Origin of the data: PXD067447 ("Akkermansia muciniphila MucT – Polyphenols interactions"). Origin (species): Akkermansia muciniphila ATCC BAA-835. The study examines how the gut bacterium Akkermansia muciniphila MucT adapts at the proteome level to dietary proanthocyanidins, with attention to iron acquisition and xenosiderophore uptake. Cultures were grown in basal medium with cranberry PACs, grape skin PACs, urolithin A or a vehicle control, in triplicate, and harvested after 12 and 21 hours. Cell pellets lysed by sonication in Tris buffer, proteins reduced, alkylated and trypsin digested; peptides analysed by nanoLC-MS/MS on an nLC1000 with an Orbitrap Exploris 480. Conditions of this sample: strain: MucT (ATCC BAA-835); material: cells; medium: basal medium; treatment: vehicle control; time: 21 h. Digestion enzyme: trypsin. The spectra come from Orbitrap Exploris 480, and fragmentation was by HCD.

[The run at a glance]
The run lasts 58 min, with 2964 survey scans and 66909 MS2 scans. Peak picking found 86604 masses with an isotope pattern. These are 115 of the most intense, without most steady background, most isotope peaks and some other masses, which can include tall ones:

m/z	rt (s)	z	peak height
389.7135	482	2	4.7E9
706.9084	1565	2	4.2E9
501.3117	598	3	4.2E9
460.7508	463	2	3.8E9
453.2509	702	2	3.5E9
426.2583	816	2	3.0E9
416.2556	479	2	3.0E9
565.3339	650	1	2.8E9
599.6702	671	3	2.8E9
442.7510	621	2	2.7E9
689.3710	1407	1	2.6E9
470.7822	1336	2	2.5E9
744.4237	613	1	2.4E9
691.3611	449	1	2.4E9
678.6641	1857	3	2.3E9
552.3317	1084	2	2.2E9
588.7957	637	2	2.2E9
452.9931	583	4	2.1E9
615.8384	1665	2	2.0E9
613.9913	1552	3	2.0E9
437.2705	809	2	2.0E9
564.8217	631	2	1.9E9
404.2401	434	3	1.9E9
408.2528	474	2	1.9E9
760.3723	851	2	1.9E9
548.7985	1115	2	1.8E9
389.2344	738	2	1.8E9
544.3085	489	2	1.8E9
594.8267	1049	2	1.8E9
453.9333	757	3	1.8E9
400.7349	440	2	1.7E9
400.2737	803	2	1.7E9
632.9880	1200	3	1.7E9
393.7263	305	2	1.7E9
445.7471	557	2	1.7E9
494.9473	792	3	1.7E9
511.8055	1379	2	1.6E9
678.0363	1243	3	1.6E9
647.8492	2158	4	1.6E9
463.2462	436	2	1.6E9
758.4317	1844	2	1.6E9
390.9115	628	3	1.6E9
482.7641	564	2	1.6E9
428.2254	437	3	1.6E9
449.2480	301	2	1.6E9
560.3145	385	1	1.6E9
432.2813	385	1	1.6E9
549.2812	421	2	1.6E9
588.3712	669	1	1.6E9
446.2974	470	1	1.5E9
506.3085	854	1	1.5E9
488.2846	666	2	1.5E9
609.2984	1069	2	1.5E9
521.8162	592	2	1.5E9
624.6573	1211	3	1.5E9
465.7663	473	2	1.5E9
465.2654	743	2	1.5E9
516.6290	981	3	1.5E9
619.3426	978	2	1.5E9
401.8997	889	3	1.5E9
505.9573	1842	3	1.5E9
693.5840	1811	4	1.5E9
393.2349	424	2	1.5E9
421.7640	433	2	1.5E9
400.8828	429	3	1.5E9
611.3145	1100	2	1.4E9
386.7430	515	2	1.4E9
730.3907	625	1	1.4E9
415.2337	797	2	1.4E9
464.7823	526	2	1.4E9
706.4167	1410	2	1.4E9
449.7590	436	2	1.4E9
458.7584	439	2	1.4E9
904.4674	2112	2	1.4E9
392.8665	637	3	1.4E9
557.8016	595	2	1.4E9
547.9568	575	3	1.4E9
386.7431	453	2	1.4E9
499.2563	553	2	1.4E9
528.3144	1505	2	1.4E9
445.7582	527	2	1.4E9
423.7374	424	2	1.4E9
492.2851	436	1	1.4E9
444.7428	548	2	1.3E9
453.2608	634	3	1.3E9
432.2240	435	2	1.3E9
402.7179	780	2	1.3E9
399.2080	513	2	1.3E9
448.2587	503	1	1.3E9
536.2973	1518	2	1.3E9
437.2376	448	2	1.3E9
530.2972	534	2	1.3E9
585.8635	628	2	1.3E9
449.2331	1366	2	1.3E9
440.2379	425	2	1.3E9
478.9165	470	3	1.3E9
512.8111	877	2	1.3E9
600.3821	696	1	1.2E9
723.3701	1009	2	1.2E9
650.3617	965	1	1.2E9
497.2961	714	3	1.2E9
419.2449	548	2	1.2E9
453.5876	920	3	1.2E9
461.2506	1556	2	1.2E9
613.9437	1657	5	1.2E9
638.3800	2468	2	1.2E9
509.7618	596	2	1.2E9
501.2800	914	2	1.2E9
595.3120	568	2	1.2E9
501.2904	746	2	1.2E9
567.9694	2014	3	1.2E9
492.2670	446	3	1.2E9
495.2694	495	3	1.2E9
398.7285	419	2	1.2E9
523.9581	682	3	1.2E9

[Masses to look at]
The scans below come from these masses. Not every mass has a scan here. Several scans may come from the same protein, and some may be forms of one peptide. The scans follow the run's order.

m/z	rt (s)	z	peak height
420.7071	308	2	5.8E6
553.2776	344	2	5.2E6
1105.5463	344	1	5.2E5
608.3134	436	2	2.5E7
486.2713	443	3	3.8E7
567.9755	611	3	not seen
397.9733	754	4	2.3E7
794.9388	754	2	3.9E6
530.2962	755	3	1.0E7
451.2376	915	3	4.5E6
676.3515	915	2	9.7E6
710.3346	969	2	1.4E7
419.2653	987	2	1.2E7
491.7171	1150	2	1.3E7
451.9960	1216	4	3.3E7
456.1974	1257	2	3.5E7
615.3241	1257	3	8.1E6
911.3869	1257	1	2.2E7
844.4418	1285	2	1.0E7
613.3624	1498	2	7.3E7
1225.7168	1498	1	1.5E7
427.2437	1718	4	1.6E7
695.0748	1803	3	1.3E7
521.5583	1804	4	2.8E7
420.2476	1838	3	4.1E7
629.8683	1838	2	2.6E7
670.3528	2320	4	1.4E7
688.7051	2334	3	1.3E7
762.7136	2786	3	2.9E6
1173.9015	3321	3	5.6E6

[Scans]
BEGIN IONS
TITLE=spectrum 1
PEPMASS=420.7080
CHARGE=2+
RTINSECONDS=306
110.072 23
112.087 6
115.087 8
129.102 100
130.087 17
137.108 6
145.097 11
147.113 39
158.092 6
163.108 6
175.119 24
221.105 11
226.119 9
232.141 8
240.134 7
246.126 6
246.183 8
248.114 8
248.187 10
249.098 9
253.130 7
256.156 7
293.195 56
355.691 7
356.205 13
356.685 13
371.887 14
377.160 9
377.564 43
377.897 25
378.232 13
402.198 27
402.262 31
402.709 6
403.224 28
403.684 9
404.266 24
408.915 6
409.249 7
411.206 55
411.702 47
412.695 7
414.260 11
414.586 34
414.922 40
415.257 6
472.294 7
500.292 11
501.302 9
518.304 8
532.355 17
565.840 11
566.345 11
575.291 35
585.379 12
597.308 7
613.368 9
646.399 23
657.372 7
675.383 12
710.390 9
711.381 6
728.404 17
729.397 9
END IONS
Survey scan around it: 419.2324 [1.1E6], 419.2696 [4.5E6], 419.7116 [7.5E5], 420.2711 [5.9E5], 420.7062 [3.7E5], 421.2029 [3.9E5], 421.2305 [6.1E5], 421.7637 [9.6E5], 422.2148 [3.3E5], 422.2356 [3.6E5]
Top candidate: KTGDYEK - speculative
What each peak is: 147.113 [y1], 402.198 [b4], 129.102 [y1-H2O], 130.087 [y1-NH3], 411.702 [parent-H2O^2]

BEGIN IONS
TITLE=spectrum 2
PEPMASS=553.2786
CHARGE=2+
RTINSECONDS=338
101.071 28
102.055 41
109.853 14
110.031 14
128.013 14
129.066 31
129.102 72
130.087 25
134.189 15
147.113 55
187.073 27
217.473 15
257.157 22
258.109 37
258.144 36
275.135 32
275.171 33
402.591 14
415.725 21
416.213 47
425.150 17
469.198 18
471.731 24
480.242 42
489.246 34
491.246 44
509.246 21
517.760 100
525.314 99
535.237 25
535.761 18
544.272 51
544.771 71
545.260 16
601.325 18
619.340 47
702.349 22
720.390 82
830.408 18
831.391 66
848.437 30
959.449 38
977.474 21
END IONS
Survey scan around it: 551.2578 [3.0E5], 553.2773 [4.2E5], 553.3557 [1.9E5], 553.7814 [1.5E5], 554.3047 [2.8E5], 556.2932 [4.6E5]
Top candidate: AGEQTKSEQK - firm
What each peak is: 147.113 [y1], 275.171 [y2], 491.246 [y4], 619.340 [y5], 720.390 [y6], 848.437 [y7], 977.474 [y8], 489.246 [y8^2], 517.760 [y9^2], 129.066 [b2], 258.109 [b3], 702.349 [b7], 831.391 [b8], 959.449 [b9], 129.102 [y1-H2O], 130.087 [y1-NH3], 258.144 [y2-NH3], 601.325 [y5-H2O], 415.725 [y7-H2O^2], 416.213 [y7-NH3^2], 480.242 [y8-H2O^2], 509.246 [y9-NH3^2], 469.198 [b5-H2O], 101.071 [a2], 544.272 [parent-H2O^2], 544.771 [parent-NH3^2], 187.073 [internal GE], 102.055 [E immonium]

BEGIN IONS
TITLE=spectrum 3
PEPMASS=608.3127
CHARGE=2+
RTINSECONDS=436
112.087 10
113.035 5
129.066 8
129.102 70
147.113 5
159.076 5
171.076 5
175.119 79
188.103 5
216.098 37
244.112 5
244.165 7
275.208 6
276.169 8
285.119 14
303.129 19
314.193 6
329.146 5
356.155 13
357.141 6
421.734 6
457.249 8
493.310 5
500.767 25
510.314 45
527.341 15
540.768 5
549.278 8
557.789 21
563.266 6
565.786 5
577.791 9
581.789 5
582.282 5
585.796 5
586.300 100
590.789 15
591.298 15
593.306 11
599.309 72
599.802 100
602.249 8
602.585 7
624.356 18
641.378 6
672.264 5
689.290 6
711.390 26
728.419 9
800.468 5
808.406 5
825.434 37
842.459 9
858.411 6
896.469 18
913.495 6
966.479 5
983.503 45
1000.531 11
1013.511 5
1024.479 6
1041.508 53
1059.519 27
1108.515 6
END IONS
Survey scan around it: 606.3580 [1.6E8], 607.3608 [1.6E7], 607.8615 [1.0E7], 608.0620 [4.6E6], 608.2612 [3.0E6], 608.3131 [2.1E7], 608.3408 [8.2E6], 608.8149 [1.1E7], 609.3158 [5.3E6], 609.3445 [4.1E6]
Top candidate: TNSANSNPVRR - firm
What each peak is: 175.119 [y1], 527.341 [y4], 641.378 [y5], 728.419 [y6], 842.459 [y7], 421.734 [y7^2], 913.495 [y8], 457.249 [y8^2], 1000.531 [y9], 500.767 [y9^2], 557.789 [y10^2], 216.098 [b2], 303.129 [b3], 689.290 [b7], 1041.508 [b10], 314.193 [y2-NH3], 510.314 [y4-NH3], 624.356 [y5-NH3], 711.390 [y6-NH3], 825.434 [y7-NH3], 896.469 [y8-NH3], 983.503 [y9-NH3], 549.278 [y10-NH3^2], 285.119 [b3-H2O], 356.155 [b4-H2O], 357.141 [b4-NH3], 672.264 [b7-NH3], 1024.479 [b10-NH3], 188.103 [a2], 1013.511 [a10], 599.309 [parent-H2O^2], 599.802 [parent-NH3^2], 159.076 [internal SA], 112.087 [R-NH3 immonium]

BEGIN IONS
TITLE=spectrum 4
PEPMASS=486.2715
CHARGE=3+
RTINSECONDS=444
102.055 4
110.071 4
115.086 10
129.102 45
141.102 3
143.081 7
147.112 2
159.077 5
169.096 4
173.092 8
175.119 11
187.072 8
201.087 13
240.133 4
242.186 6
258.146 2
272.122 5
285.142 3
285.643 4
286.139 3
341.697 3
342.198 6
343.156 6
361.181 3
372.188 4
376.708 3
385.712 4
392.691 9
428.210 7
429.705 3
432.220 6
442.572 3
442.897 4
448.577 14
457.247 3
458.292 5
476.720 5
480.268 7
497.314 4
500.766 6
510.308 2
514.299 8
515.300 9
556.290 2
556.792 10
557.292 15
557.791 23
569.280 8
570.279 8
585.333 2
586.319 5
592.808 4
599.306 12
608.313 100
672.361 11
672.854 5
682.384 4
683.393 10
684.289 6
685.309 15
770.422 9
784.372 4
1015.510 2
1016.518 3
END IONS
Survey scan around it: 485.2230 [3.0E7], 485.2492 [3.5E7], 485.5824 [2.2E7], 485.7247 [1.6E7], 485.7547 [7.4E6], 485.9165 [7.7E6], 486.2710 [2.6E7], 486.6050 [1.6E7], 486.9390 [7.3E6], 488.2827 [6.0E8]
Relative to scan 3, this peptide measures about 241.18 Da heavier. The peaks in common include scan 3's y1, y8^2, y9^2 and y10^2.
Top candidate: LKTNSANSNPVRR - firm
What each peak is: 175.119 [y1], 457.247 [y8^2], 500.766 [y9^2], 557.791 [y10^2], 608.313 [y11^2], 672.361 [y12^2], 448.577 [y12^3], 242.186 [b2], 599.306 [y11-H2O^2], 480.268 [parent-H2O^3]
Another precursor seems to contribute: DAVDHAADR, 2+, precursor 485.22. Ions: 187.072 [b2], 286.139 [b3], 361.181 [y3], 432.220 [y4], 569.280 [y5]

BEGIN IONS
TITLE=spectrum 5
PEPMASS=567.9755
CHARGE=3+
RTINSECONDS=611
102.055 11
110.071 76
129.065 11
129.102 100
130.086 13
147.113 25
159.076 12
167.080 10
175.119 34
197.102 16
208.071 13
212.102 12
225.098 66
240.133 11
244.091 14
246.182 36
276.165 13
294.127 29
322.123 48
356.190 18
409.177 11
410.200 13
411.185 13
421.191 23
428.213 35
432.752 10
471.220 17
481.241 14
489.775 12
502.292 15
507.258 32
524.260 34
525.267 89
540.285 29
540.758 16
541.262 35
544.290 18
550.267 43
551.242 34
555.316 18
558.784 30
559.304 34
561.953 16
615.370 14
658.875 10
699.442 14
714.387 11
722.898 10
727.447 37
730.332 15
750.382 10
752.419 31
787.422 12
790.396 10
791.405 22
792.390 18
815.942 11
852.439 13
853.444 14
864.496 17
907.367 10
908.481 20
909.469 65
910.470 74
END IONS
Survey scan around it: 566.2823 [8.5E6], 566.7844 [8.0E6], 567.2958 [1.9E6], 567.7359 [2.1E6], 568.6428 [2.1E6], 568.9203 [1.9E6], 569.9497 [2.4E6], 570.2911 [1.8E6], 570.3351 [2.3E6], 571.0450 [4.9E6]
Against scan 2, the neutral mass is about 596.36 Da heavier. Shared peaks include scan 2's b2 and y1. Shifted by that mass, divided by the ion's charge: that scan's y8^2 to 787.422 (y13^2 here), y9^2 to 815.942 (y14^2 here).
Top candidate: AGEQTKSEQKLLQNK - good
What each peak is: 147.113 [y1], 502.292 [y4], 615.370 [y5], 658.875 [y11^2], 722.898 [y12^2], 787.422 [y13^2], 815.942 [y14^2], 544.290 [y14^3], 129.065 [b2], 129.102 [y1-H2O], 130.086 [y1-NH3], 714.387 [y12-NH3^2], 471.220 [b9-H2O^2], 102.055 [E immonium]

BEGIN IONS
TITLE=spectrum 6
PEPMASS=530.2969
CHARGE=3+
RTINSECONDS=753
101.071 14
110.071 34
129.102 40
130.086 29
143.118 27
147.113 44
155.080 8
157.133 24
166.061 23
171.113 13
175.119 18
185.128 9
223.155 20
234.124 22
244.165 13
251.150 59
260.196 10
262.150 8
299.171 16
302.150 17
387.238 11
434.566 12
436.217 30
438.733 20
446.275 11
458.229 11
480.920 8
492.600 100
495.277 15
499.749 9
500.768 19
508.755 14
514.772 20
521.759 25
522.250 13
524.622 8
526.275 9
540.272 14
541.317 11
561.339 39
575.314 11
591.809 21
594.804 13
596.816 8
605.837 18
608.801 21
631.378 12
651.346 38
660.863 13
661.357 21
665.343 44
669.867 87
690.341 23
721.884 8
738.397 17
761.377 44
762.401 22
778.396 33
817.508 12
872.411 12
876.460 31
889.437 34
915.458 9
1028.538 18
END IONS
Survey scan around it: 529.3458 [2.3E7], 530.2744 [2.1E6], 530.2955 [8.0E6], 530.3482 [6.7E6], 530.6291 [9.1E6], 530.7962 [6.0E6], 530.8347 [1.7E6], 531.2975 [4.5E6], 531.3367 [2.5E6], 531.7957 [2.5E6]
Top candidate: LHQENRLHPGFIK - firm
What each peak is: 147.113 [y1], 260.196 [y2], 561.339 [y5], 541.317 [y9^2], 605.837 [y10^2], 669.867 [y11^2], 738.397 [y12^2], 492.600 [y12^3], 251.150 [b2], 778.396 [b6], 1028.538 [b8], 514.772 [b8^2], 591.809 [b10^2], 665.343 [b11^2], 721.884 [b12^2], 129.102 [y1-H2O], 130.086 [y1-NH3], 660.863 [y11-H2O^2], 661.357 [y11-NH3^2], 223.155 [a2], 524.622 [parent-NH3^3], 155.080 [internal PG], 302.150 [internal PGF], 101.071 [Q immonium], 110.071 [H immonium]
Another precursor seems to contribute: AVQADEALSR, 2+, precursor 530.27. Ions: 171.113 [b2], 175.119 [y1], 262.150 [y2], 299.171 [b3], 446.275 [y4], 575.314 [y5], 690.341 [y6], 761.377 [y7], 889.437 [y8]

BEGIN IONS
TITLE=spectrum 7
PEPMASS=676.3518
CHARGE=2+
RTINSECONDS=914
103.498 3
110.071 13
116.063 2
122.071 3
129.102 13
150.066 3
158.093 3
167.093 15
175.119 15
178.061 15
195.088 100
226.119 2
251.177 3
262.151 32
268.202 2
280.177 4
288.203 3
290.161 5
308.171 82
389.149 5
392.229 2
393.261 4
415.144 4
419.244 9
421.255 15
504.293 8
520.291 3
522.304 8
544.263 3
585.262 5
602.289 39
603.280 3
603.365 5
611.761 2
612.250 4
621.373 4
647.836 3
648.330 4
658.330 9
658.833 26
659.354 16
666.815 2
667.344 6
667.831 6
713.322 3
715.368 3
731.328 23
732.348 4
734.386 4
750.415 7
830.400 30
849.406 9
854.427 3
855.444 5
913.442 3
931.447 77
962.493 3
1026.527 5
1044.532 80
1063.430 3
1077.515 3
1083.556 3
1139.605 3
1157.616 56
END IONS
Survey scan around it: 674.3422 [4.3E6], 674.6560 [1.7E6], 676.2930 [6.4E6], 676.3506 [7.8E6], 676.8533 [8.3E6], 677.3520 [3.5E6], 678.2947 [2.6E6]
Top candidate: GHLLTVEPQDSR - firm
What each peak is: 175.119 [y1], 262.151 [y2], 602.289 [y5], 731.328 [y6], 830.400 [y7], 931.447 [y8], 1044.532 [y9], 1157.616 [y10], 647.836 [y11^2], 195.088 [b2], 308.171 [b3], 421.255 [b4], 522.304 [b5], 621.373 [b6], 750.415 [b7], 158.093 [y1-NH3], 585.262 [y5-NH3], 713.322 [y6-H2O], 913.442 [y8-H2O], 1026.527 [y9-H2O], 1139.605 [y10-H2O], 290.161 [b3-H2O], 504.293 [b5-H2O], 603.365 [b6-H2O], 167.093 [a2], 280.177 [a3], 393.261 [a4], 667.344 [parent-H2O^2], 226.119 [internal PQ], 110.071 [H immonium]

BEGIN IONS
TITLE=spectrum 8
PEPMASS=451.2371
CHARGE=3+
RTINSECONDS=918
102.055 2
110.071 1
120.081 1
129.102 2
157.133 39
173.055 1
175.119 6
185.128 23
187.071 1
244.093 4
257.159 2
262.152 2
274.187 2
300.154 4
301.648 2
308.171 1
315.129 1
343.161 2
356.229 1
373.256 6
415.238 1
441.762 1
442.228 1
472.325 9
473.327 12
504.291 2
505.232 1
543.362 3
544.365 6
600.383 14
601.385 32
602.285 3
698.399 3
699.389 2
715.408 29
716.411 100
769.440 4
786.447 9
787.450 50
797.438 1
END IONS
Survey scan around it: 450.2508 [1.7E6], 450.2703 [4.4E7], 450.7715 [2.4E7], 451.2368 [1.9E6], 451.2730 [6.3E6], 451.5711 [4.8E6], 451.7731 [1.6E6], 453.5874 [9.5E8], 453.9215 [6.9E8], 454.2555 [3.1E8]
Same neutral mass as scan 7, in a different charge state and at about the same time. Recurring here: scan 7's b3, y1, y2 and y5.
Top candidate: GHLLTVEPQDSR - good
What each peak is: 175.119 [y1], 262.152 [y2], 505.232 [y4], 602.285 [y5], 301.648 [y5^2], 308.171 [b3], 504.291 [b5-H2O], 415.238 [b8-H2O^2], 102.055 [E immonium], 110.071 [H immonium]

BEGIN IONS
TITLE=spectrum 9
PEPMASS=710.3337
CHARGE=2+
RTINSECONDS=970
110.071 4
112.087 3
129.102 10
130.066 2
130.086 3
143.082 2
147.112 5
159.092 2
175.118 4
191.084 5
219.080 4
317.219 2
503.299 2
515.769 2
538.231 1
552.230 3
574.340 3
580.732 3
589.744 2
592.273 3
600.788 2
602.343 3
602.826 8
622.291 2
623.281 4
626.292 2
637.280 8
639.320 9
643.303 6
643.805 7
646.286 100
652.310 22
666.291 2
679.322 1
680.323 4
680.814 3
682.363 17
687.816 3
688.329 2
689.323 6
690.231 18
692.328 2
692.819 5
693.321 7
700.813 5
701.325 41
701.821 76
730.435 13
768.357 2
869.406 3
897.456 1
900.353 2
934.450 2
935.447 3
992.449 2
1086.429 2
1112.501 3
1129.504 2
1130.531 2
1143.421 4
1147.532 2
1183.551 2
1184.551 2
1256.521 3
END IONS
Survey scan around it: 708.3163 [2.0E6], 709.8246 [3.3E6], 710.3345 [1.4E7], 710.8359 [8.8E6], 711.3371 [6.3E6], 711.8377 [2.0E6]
Top candidate: SMAGWTCRVHRD selected as M+1 - fair
What each peak is: 682.363 [y5], 600.788 [y10^2], 219.080 [b2], 992.449 [b9], 1129.504 [b10], 643.303 [b11^2], 768.357 [y6-NH3], 869.406 [y7-NH3], 1112.501 [y9-NH3], 1183.551 [y10-NH3], 592.273 [y10-NH3^2], 191.084 [a2], 700.813 [parent-H2O^2], 110.071 [H immonium], 112.087 [R-NH3 immonium], 159.092 [W immonium], 643.805 [b11^2 M+1], 1184.551 [y10-NH3 M+1]

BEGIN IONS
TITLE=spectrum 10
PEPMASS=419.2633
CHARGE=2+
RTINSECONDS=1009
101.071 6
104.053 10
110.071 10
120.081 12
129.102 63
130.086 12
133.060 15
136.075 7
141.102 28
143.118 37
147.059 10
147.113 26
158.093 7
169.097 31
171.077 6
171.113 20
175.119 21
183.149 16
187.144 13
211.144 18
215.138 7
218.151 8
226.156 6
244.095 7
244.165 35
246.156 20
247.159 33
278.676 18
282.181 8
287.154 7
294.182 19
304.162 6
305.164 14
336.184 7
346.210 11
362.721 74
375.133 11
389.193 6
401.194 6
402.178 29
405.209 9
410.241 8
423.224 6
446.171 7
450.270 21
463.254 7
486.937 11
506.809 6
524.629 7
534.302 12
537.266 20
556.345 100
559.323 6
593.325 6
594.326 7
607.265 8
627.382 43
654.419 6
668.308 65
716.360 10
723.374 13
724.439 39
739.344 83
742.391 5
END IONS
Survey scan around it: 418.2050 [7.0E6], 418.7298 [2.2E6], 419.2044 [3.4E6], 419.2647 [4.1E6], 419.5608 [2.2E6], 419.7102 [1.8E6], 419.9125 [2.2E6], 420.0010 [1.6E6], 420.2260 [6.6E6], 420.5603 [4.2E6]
Top candidate: LPAPLAQK - firm
What each peak is: 147.113 [y1], 346.210 [y3], 556.345 [y5], 278.676 [y5^2], 627.382 [y6], 724.439 [y7], 362.721 [y7^2], 211.144 [b2], 282.181 [b3], 129.102 [y1-H2O], 130.086 [y1-NH3], 183.149 [a2], 410.241 [internal PLAQ], 450.270 [internal PAPLA], 101.071 [Q immonium]

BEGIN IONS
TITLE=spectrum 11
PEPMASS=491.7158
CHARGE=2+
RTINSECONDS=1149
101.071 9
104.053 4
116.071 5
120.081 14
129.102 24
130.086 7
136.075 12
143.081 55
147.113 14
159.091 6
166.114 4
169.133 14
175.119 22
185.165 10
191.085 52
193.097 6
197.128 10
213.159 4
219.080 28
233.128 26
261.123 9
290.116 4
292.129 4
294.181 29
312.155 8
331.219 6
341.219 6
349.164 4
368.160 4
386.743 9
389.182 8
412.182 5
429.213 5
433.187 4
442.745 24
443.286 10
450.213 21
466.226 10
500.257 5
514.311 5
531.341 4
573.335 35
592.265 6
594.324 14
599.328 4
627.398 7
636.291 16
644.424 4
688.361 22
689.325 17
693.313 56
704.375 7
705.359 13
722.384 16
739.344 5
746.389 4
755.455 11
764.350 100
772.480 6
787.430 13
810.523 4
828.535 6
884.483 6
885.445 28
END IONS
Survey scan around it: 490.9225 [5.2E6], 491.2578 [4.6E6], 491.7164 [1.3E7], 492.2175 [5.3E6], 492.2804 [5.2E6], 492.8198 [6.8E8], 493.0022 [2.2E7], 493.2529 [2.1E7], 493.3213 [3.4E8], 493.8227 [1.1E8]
Top candidate: SMAGWTC(+71.04)R - good
What each peak is: 175.119 [y1], 349.164 [y2], 450.213 [y3], 636.291 [y4], 693.313 [y5], 764.350 [y6], 219.080 [b2], 290.116 [b3], 433.187 [y3-NH3], 191.085 [a2], 104.053 [M immonium], 159.091 [W immonium]

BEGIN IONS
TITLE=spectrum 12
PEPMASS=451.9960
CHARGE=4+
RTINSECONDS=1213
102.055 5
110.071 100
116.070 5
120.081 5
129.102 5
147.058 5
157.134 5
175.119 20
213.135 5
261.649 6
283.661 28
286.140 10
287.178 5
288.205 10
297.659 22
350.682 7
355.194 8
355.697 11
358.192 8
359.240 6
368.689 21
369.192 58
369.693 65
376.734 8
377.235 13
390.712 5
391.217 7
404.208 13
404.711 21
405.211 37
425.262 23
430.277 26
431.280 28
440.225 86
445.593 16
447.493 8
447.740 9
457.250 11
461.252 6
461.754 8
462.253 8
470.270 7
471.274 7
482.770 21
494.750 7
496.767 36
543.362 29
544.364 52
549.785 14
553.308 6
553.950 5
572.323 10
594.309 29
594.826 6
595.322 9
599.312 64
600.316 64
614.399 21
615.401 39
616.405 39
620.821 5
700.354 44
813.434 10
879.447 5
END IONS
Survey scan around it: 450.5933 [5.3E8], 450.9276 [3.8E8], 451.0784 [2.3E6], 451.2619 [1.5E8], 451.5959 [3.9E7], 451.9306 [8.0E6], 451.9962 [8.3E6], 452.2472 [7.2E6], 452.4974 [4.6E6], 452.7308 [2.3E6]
Top candidate: no peptide assigned
Part of the spectrum fits: RAELEHALALAR, 3+, precursor 450.59. Ions: 175.119 [y1], 359.240 [y3], 430.277 [y4], 470.270 [b4], 543.362 [y5], 599.312 [b5], 614.399 [y6]

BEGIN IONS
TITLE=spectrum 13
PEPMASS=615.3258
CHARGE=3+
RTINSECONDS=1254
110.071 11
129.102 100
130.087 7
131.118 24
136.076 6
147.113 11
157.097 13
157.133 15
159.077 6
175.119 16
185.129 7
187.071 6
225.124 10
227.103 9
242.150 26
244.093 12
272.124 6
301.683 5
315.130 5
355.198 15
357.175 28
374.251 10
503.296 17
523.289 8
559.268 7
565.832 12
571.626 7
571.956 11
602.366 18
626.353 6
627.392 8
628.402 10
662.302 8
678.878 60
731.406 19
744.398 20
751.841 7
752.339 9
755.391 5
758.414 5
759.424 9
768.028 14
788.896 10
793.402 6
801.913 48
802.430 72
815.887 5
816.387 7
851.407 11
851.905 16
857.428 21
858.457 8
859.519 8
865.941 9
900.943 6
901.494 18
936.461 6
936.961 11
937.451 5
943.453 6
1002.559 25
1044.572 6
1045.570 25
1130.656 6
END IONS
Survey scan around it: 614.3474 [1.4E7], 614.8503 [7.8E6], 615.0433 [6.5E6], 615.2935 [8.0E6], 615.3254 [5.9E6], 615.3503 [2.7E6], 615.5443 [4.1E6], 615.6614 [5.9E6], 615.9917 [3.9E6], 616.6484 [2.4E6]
Top candidate: LQDMPEKTVAEVEAKR - firm
What each peak is: 175.119 [y1], 374.251 [y3], 503.296 [y4], 602.366 [y5], 301.683 [y5^2], 731.406 [y6], 1002.559 [y9], 1130.656 [y10], 565.832 [y10^2], 678.878 [y12^2], 744.398 [y13^2], 801.913 [y14^2], 865.941 [y15^2], 242.150 [b2], 357.175 [b3], 943.453 [b8], 793.402 [y14-NH3^2], 857.428 [y15-NH3^2], 225.124 [b2-NH3], 227.103 [internal PE], 244.093 [internal QD], 355.198 [internal PEK], 626.353 [internal PEKTVA]

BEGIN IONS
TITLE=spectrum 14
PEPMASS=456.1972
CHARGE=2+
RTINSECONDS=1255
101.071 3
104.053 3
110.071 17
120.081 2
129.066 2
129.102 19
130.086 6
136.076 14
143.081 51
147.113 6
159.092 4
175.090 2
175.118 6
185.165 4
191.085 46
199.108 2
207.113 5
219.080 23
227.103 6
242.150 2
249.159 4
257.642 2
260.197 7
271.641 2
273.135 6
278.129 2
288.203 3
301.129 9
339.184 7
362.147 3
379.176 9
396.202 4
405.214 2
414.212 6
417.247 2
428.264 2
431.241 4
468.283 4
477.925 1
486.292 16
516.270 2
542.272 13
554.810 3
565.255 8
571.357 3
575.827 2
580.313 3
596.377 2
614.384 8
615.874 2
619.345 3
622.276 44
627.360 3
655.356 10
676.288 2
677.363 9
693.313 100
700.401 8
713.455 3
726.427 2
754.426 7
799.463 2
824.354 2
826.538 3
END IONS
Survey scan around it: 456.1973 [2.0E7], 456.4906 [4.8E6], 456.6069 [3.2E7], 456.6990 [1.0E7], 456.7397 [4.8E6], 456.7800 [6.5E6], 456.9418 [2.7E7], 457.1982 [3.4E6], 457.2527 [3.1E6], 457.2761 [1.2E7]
Against scan 11, this peptide measures about 71.04 Da lighter. Recurring here: that scan's b2 and y1. Shifted by that mass: scan 11's y2 to 278.129, y3 to 379.176, y4 to 565.255, y5 to 622.276, y6 to 693.313.
Top candidate: SMAGWTCR - firm
What each peak is: 175.118 [y1], 278.129 [y2], 379.176 [y3], 565.255 [y4], 622.276 [y5], 693.313 [y6], 824.354 [y7], 219.080 [b2], 362.147 [y3-NH3], 676.288 [y6-NH3], 191.085 [a2], 101.071 [internal AG-CO], 129.066 [internal AG], 104.053 [M immonium], 159.092 [W immonium]
Another precursor seems to contribute: HYLQLVKPELK, 3+, precursor 456.61. Ions: 147.113 [y1], 260.197 [y2], 301.129 [b2], 414.212 [b3], 486.292 [y4], 542.272 [b4], 614.384 [y5], 655.356 [b5], 713.455 [y6], 754.426 [b6], 826.538 [y7]

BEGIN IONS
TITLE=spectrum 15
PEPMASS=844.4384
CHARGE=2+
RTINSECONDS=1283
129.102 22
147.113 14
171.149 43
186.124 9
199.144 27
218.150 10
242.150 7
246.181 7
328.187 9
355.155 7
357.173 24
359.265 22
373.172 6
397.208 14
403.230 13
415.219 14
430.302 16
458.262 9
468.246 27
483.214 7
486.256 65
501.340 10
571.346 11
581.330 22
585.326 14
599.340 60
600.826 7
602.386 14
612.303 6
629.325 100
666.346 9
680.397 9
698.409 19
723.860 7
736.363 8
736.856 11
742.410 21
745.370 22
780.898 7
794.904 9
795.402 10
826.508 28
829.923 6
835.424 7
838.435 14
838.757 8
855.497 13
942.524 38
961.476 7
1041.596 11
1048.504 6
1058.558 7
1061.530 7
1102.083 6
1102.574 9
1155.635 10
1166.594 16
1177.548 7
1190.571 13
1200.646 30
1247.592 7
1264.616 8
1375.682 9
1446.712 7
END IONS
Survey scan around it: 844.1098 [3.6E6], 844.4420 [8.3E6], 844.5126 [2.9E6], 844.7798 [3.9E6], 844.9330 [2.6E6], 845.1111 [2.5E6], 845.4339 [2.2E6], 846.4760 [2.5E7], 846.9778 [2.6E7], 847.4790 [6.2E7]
Relative to scan 13, this peptide measures about 156.09 Da lighter. The peaks in common include scan 13's b2 and b3. Shifted by that mass, divided by the ion's charge: that scan's y12^2 to 600.826 (y11^2 here), y13^2 to 666.346 (y12^2 here), y14^2 to 723.860 (y13^2 here).
Top candidate: LQDMPEKTVAEVEAK - good
What each peak is: 147.113 [y1], 218.150 [y2], 1200.646 [y11], 600.826 [y11^2], 666.346 [y12^2], 1446.712 [y13], 723.860 [y13^2], 242.150 [b2], 357.173 [b3], 129.102 [y1-H2O], 415.219 [y8-NH3^2], 835.424 [parent-H2O^2], 458.262 [internal EKTV]
Another precursor seems to contribute: VVESPYRTEEGKNVSLIPEGAQK, 3+, precursor 844.12. Ions: 199.144 [b2], 328.187 [b3], 403.230 [y4], 629.325 [y6], 742.410 [y7], 855.497 [y8], 942.524 [y9], 1041.596 [y10], 1061.530 [b9], 1155.635 [y11], 1190.571 [b10], 1247.592 [b11], 1375.682 [b12]

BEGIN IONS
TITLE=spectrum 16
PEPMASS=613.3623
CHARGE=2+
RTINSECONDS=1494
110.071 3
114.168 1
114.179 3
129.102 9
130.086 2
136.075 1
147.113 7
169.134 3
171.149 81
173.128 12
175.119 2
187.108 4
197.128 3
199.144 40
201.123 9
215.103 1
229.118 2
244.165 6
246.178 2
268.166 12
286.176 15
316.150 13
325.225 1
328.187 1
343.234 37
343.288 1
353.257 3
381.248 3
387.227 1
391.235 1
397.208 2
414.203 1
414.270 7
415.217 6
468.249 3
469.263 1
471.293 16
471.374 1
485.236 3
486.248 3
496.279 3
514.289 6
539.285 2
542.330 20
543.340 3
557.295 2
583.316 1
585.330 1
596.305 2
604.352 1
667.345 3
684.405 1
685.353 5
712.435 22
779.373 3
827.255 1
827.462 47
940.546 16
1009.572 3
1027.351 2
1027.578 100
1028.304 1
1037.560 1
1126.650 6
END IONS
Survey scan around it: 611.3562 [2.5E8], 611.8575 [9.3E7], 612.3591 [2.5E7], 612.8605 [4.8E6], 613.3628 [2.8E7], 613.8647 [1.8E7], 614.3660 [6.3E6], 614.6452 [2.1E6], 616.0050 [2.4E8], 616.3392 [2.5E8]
Top candidate: VVSLDVAAGAPVK - firm
What each peak is: 147.113 [y1], 246.178 [y2], 343.234 [y3], 414.270 [y4], 471.293 [y5], 542.330 [y6], 712.435 [y8], 827.462 [y9], 940.546 [y10], 1027.578 [y11], 1126.650 [y12], 199.144 [b2], 286.176 [b3], 514.289 [b5], 129.102 [y1-H2O], 130.086 [y1-NH3], 325.225 [y3-H2O], 1009.572 [y11-H2O], 268.166 [b3-H2O], 381.248 [b4-H2O], 496.279 [b5-H2O], 171.149 [a2], 604.352 [parent-H2O^2], 169.134 [internal PV-CO], 173.128 [internal SL-CO], 187.108 [internal VS], 197.128 [internal PV], 201.123 [internal SL], 215.103 [internal DV], 229.118 [internal LD], 316.150 [internal SLD], 328.187 [internal LDV], 415.217 [internal VSLD]

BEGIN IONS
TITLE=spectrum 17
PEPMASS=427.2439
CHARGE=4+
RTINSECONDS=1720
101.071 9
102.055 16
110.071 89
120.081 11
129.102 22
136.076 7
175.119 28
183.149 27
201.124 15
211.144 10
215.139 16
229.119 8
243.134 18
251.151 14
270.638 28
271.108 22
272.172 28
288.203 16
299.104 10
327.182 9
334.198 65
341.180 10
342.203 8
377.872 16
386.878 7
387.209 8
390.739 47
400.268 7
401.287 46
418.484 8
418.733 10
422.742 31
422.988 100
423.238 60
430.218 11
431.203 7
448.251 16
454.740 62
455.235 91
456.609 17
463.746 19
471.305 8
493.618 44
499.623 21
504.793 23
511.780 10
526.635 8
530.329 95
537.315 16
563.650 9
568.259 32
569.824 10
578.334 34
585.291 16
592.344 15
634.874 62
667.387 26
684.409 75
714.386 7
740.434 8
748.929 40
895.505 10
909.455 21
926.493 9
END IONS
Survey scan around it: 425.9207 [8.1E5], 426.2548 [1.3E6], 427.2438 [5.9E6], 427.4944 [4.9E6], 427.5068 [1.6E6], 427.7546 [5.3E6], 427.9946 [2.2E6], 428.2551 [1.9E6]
Top candidate: QYRHLLDIHELLR - firm
What each peak is: 175.119 [y1], 288.203 [y2], 401.287 [y3], 530.329 [y4], 667.387 [y5], 334.198 [y5^2], 390.739 [y6^2], 895.505 [y7], 448.251 [y7^2], 504.793 [y8^2], 526.635 [y12^3], 585.291 [b4], 463.746 [b7^2], 430.218 [b3-H2O], 431.203 [b3-NH3], 568.259 [b4-NH3], 341.180 [b5-NH3^2], 909.455 [b7-NH3], 454.740 [b7-H2O^2], 455.235 [b7-NH3^2], 101.071 [a1], 422.742 [parent-H2O^4], 422.988 [parent-NH3^4], 201.124 [internal LD-CO], 215.139 [internal EL-CO], 229.119 [internal LD], 243.134 [internal EL], 251.151 [internal HL], 342.203 [internal LLD], 102.055 [E immonium], 110.071 [H immonium], 136.076 [Y immonium], 423.238 [parent-NH3^4 M+1]

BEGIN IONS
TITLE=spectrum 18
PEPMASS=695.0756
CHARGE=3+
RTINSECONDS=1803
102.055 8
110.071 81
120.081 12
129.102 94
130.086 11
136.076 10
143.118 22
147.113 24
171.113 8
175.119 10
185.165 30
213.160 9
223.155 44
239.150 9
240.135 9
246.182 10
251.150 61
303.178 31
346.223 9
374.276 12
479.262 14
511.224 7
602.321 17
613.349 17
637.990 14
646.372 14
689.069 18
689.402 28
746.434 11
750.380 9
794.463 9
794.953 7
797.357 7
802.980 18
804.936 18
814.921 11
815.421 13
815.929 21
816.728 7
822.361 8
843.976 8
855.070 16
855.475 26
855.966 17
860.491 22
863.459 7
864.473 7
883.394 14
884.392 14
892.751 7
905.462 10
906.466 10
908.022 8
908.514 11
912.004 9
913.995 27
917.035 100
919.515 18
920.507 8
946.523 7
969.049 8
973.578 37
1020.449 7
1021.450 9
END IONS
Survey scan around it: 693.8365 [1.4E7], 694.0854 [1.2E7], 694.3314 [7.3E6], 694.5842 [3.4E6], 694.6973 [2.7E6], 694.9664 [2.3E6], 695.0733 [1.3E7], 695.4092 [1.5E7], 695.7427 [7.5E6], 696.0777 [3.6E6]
Top candidate: HLLDIHELLRVTGPDKVK - good
What each peak is: 147.113 [y1], 246.182 [y2], 374.276 [y3], 746.434 [y13^2], 802.980 [y14^2], 860.491 [y15^2], 917.035 [y16^2], 973.578 [y17^2], 251.150 [b2], 479.262 [b4], 240.135 [b4^2], 855.475 [b15^2], 919.515 [b16^2], 969.049 [b17^2], 129.102 [y1-H2O], 130.086 [y1-NH3], 794.463 [y14-NH3^2], 908.022 [y16-H2O^2], 908.514 [y16-NH3^2], 346.223 [b3-H2O], 223.155 [a2], 689.069 [parent-H2O^3], 689.402 [parent-NH3^3], 102.055 [E immonium], 110.071 [H immonium]

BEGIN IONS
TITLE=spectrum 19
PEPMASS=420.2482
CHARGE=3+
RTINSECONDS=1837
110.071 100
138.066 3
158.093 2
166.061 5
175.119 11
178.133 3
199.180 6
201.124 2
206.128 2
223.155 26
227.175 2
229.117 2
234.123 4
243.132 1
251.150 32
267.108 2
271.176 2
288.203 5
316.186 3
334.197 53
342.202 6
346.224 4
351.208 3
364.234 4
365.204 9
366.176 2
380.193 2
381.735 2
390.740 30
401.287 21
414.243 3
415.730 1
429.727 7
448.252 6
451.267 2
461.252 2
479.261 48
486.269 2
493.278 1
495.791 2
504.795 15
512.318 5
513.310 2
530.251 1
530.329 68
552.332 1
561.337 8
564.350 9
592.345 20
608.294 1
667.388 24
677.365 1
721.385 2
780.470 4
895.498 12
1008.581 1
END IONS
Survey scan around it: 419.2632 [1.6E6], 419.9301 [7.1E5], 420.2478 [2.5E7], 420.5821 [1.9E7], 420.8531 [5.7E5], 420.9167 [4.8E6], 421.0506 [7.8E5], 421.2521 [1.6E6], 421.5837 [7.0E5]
Relative to scan 17, the neutral mass is about 447.22 Da lighter. Recurring here: scan 17's y3, y4, y5, y5^2, y6^2, y7, y7^2 and y8^2.
Top candidate: HLLDIHELLR - firm
What each peak is: 175.119 [y1], 288.203 [y2], 401.287 [y3], 530.329 [y4], 667.388 [y5], 334.197 [y5^2], 780.470 [y6], 390.740 [y6^2], 895.498 [y7], 448.252 [y7^2], 1008.581 [y8], 504.795 [y8^2], 561.337 [y9^2], 251.150 [b2], 364.234 [b3], 479.261 [b4], 592.345 [b5], 365.204 [b6^2], 429.727 [b7^2], 486.269 [b8^2], 158.093 [y1-NH3], 271.176 [y2-NH3], 512.318 [y4-H2O], 381.735 [y6-H2O^2], 495.791 [y8-H2O^2], 552.332 [y9-H2O^2], 346.224 [b3-H2O], 461.252 [b4-H2O], 223.155 [a2], 451.267 [a4], 564.350 [a5], 414.243 [parent-H2O^3], 199.180 [internal LL-CO], 201.124 [internal LD-CO], 227.175 [internal LL], 229.117 [internal LD], 243.132 [internal EL], 267.108 [internal HE], 342.202 [internal LLD], 366.176 [internal DIH], 380.193 [internal IHE], 493.278 [internal IHEL], 110.071 [H immonium]

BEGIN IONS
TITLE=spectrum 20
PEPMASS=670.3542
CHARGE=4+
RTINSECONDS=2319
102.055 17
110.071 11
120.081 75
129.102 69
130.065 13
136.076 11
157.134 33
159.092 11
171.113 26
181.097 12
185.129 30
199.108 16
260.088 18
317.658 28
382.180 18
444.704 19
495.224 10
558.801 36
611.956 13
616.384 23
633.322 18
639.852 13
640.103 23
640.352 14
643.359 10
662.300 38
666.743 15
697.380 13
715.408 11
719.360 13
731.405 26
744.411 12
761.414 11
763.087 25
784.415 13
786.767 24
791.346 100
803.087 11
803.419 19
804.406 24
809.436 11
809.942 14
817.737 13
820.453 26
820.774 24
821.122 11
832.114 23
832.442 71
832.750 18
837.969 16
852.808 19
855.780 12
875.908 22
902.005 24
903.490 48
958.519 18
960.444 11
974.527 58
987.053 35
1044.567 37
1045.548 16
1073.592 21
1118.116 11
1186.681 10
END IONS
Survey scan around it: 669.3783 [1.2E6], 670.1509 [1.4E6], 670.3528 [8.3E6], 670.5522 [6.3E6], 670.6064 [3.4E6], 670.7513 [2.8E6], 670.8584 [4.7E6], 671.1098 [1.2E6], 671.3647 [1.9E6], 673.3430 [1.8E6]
Top candidate: IASGDFDGLQTELRSTLLKAGEQTK - good
What each peak is: 633.322 [y6], 761.414 [y7], 837.969 [y15^2], 902.005 [y16^2], 987.053 [y18^2], 1044.567 [y19^2], 1118.116 [y20^2], 803.087 [y22^3], 855.780 [y24^3], 185.129 [b2], 129.102 [y1-H2O], 157.134 [a2], 260.088 [internal SGD], 102.055 [E immonium], 120.081 [F immonium], 803.419 [y22^3 M+1]

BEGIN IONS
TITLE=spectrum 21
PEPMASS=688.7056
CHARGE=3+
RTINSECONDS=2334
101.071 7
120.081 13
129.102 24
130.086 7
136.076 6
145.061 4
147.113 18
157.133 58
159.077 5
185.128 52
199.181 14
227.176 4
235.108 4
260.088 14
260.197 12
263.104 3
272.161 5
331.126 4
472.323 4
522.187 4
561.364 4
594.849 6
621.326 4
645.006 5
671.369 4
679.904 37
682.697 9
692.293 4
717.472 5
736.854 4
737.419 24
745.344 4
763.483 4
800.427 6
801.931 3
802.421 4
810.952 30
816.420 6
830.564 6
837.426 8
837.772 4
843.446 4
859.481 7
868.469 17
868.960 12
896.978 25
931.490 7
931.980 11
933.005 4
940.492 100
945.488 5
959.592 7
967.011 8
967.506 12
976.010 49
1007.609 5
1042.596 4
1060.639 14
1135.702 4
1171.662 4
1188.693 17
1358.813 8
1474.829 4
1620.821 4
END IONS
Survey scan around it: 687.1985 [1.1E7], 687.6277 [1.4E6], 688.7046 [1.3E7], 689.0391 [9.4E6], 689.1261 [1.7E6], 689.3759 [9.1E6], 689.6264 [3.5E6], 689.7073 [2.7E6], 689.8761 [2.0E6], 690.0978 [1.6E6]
Against scan 20, this peptide measures about 614.29 Da lighter. Shared peaks include scan 20's b2. Shifted by that mass, divided by the ion's charge: scan 20's y16^2 to 594.849 (y10^2 here), y18^2 to 679.904 (y12^2 here), y19^2 to 737.419 (y13^2 here), y20^2 to 810.952 (y14^2 here).
Top candidate: IASGDFDGLQTELRSTLLK - firm
What each peak is: 147.113 [y1], 260.197 [y2], 561.364 [y5], 717.472 [y6], 959.592 [y8], 1060.639 [y9], 1188.693 [y10], 594.849 [y10^2], 1358.813 [y12], 679.904 [y12^2], 737.419 [y13^2], 810.952 [y14^2], 868.469 [y15^2], 896.978 [y16^2], 940.492 [y17^2], 976.010 [y18^2], 185.128 [b2], 272.161 [b3], 129.102 [y1-H2O], 130.086 [y1-NH3], 1171.662 [y10-NH3], 931.490 [y17-H2O^2], 931.980 [y17-NH3^2], 967.011 [y18-H2O^2], 967.506 [y18-NH3^2], 157.133 [a2], 682.697 [parent-H2O^3], 145.061 [internal SG], 159.077 [internal AS], 199.181 [internal LL-CO], 227.176 [internal LL], 235.108 [internal DF-CO], 260.088 [internal SGD], 263.104 [internal DF], 331.126 [internal ASGD], 101.071 [Q immonium], 120.081 [F immonium]

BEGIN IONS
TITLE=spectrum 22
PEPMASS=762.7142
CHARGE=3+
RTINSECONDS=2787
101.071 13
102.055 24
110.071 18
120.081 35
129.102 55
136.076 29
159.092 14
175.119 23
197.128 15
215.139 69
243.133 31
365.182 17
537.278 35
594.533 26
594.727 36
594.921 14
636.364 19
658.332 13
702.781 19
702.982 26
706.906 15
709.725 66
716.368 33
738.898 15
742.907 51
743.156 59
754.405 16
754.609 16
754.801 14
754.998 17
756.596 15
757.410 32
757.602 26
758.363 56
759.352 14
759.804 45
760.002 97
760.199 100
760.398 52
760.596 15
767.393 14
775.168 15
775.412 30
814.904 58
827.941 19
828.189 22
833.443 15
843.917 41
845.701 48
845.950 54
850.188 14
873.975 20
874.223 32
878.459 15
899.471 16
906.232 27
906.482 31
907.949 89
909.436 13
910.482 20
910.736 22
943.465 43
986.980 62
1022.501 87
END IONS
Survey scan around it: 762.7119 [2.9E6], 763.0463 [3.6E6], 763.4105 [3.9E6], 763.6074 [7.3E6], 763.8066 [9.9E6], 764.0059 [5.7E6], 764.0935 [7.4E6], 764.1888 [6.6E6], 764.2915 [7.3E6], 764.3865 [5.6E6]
Top candidate: ELASAWLSNLERYTDQYAR - firm
What each peak is: 175.119 [y1], 537.278 [y4], 758.363 [y12^2], 814.904 [y13^2], 907.949 [y14^2], 943.465 [y15^2], 986.980 [y16^2], 1022.501 [y17^2], 243.133 [b2], 767.393 [b13^2], 102.055 [a1], 215.139 [a2], 101.071 [Q immonium], 136.076 [Y immonium], 159.092 [W immonium]

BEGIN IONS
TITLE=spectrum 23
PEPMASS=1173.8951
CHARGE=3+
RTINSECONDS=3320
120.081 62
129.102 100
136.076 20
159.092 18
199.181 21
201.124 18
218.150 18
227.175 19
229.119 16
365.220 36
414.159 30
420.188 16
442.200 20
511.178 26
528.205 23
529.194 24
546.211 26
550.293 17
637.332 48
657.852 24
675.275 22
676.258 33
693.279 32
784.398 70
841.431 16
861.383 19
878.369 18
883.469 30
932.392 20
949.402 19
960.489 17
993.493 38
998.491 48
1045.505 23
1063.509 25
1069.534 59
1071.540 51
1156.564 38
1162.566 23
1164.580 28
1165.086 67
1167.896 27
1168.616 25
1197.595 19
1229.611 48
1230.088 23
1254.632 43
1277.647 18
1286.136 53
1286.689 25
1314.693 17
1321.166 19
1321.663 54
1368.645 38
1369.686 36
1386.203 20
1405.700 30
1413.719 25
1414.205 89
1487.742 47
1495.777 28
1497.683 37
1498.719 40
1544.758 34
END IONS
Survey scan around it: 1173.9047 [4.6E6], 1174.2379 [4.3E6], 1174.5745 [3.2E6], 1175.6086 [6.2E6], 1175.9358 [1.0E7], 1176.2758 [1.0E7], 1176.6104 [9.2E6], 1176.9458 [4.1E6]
Top candidate: TGDGTNFGQALEWAVKTFVENGQADVFSNAFAK - firm
What each peak is: 218.150 [y2], 365.220 [y3], 550.293 [y5], 637.332 [y6], 784.398 [y7], 883.469 [y8], 998.491 [y9], 1069.534 [y10], 1197.595 [y11], 1254.632 [y12], 1368.645 [y13], 1497.683 [y14], 1165.086 [y21^2], 1229.611 [y22^2], 1286.136 [y23^2], 1321.663 [y24^2], 1414.205 [y26^2], 1487.742 [y27^2], 1544.758 [y28^2], 546.211 [b6], 693.279 [b7], 878.369 [b9], 949.402 [b10], 129.102 [y1-H2O], 201.124 [y2-NH3], 1156.564 [y21-NH3^2], 1277.647 [y23-NH3^2], 1405.700 [y26-NH3^2], 414.159 [b5-H2O], 528.205 [b6-H2O], 529.194 [b6-NH3], 675.275 [b7-H2O], 676.258 [b7-NH3], 932.392 [b10-NH3], 1167.896 [parent-H2O^3], 229.119 [internal VE], 420.188 [internal GTNF], 120.081 [F immonium], 159.092 [W immonium]

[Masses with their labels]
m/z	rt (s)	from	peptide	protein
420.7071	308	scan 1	KTGDYEK (only a guess)	a variant or close relative of Serine/threonine protein kinase (B2UPE9), if the peptide is right
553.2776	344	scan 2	AGEQTKSEQK	Tetratricopeptide TPR_2 repeat protein (B2UL83)
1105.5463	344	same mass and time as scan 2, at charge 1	AGEQTKSEQK	Tetratricopeptide TPR_2 repeat protein (B2UL83)
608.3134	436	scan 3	TNSANSNPVRR	Tetratricopeptide TPR_2 repeat protein (B2UL83)
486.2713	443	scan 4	LKTNSANSNPVRR	Tetratricopeptide TPR_2 repeat protein (B2UL83)
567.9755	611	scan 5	AGEQTKSEQKLLQNK	Tetratricopeptide TPR_2 repeat protein (B2UL83)
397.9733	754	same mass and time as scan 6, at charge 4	LHQENRLHPGFIK	Tetratricopeptide TPR_2 repeat protein (B2UL83)
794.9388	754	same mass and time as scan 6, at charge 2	LHQENRLHPGFIK	Tetratricopeptide TPR_2 repeat protein (B2UL83)
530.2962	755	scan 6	LHQENRLHPGFIK	Tetratricopeptide TPR_2 repeat protein (B2UL83)
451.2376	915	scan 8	GHLLTVEPQDSR	Serine/threonine protein kinase (B2UPE9)
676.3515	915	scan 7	GHLLTVEPQDSR	Serine/threonine protein kinase (B2UPE9)
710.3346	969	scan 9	SMAGWTCRVHRD selected as M+1 (uncertain)	Lipoprotein (B2UMX4), if the peptide is right
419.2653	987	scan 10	LPAPLAQK	Tetratricopeptide TPR_2 repeat protein (B2UL83)
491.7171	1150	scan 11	SMAGWTC(+71.04)R	Lipoprotein (B2UMX4)
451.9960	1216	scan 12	unlabelled	-
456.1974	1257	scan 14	SMAGWTCR	Lipoprotein (B2UMX4)
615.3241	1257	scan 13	LQDMPEKTVAEVEAKR	Serine/threonine protein kinase (B2UPE9)
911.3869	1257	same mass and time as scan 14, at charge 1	SMAGWTCR	Lipoprotein (B2UMX4)
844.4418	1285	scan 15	LQDMPEKTVAEVEAK	Serine/threonine protein kinase (B2UPE9)
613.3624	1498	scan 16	VVSLDVAAGAPVK	Biotin/lipoyl attachment domain-containing protein (B2UM98)
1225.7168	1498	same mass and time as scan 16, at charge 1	VVSLDVAAGAPVK	Biotin/lipoyl attachment domain-containing protein (B2UM98)
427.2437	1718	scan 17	QYRHLLDIHELLR	Tetratricopeptide TPR_2 repeat protein (B2UL83)
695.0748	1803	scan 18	HLLDIHELLRVTGPDKVK	Tetratricopeptide TPR_2 repeat protein (B2UL83)
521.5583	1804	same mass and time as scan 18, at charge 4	HLLDIHELLRVTGPDKVK	Tetratricopeptide TPR_2 repeat protein (B2UL83)
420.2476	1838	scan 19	HLLDIHELLR	Tetratricopeptide TPR_2 repeat protein (B2UL83)
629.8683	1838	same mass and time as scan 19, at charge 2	HLLDIHELLR	Tetratricopeptide TPR_2 repeat protein (B2UL83)
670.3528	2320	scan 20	IASGDFDGLQTELRSTLLKAGEQTK	Tetratricopeptide TPR_2 repeat protein (B2UL83)
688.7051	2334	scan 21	IASGDFDGLQTELRSTLLK	Tetratricopeptide TPR_2 repeat protein (B2UL83)
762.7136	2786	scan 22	ELASAWLSNLERYTDQYAR	Serine/threonine protein kinase (B2UPE9)
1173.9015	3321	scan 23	TGDGTNFGQALEWAVKTFVENGQADVFSNAFAK	a variant or close relative of Tetratricopeptide TPR_2 repeat protein (B2UL83)

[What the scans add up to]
- Scans 2, 3, 4, 5, 6, 10, 17, 18, 19, 20, 21 and 23: 12 peptides of Tetratricopeptide TPR_2 repeat protein (Amuc_0025, B2UL83) or of its close relatives.
- Scans 7, 8, 13, 15 and 22: 4 peptides of Serine/threonine protein kinase (Amuc_0589, B2UPE9). These scans cover residues 549-567, 571-586 and 754-765 of its 860 residues. Scan 1 may belong here too.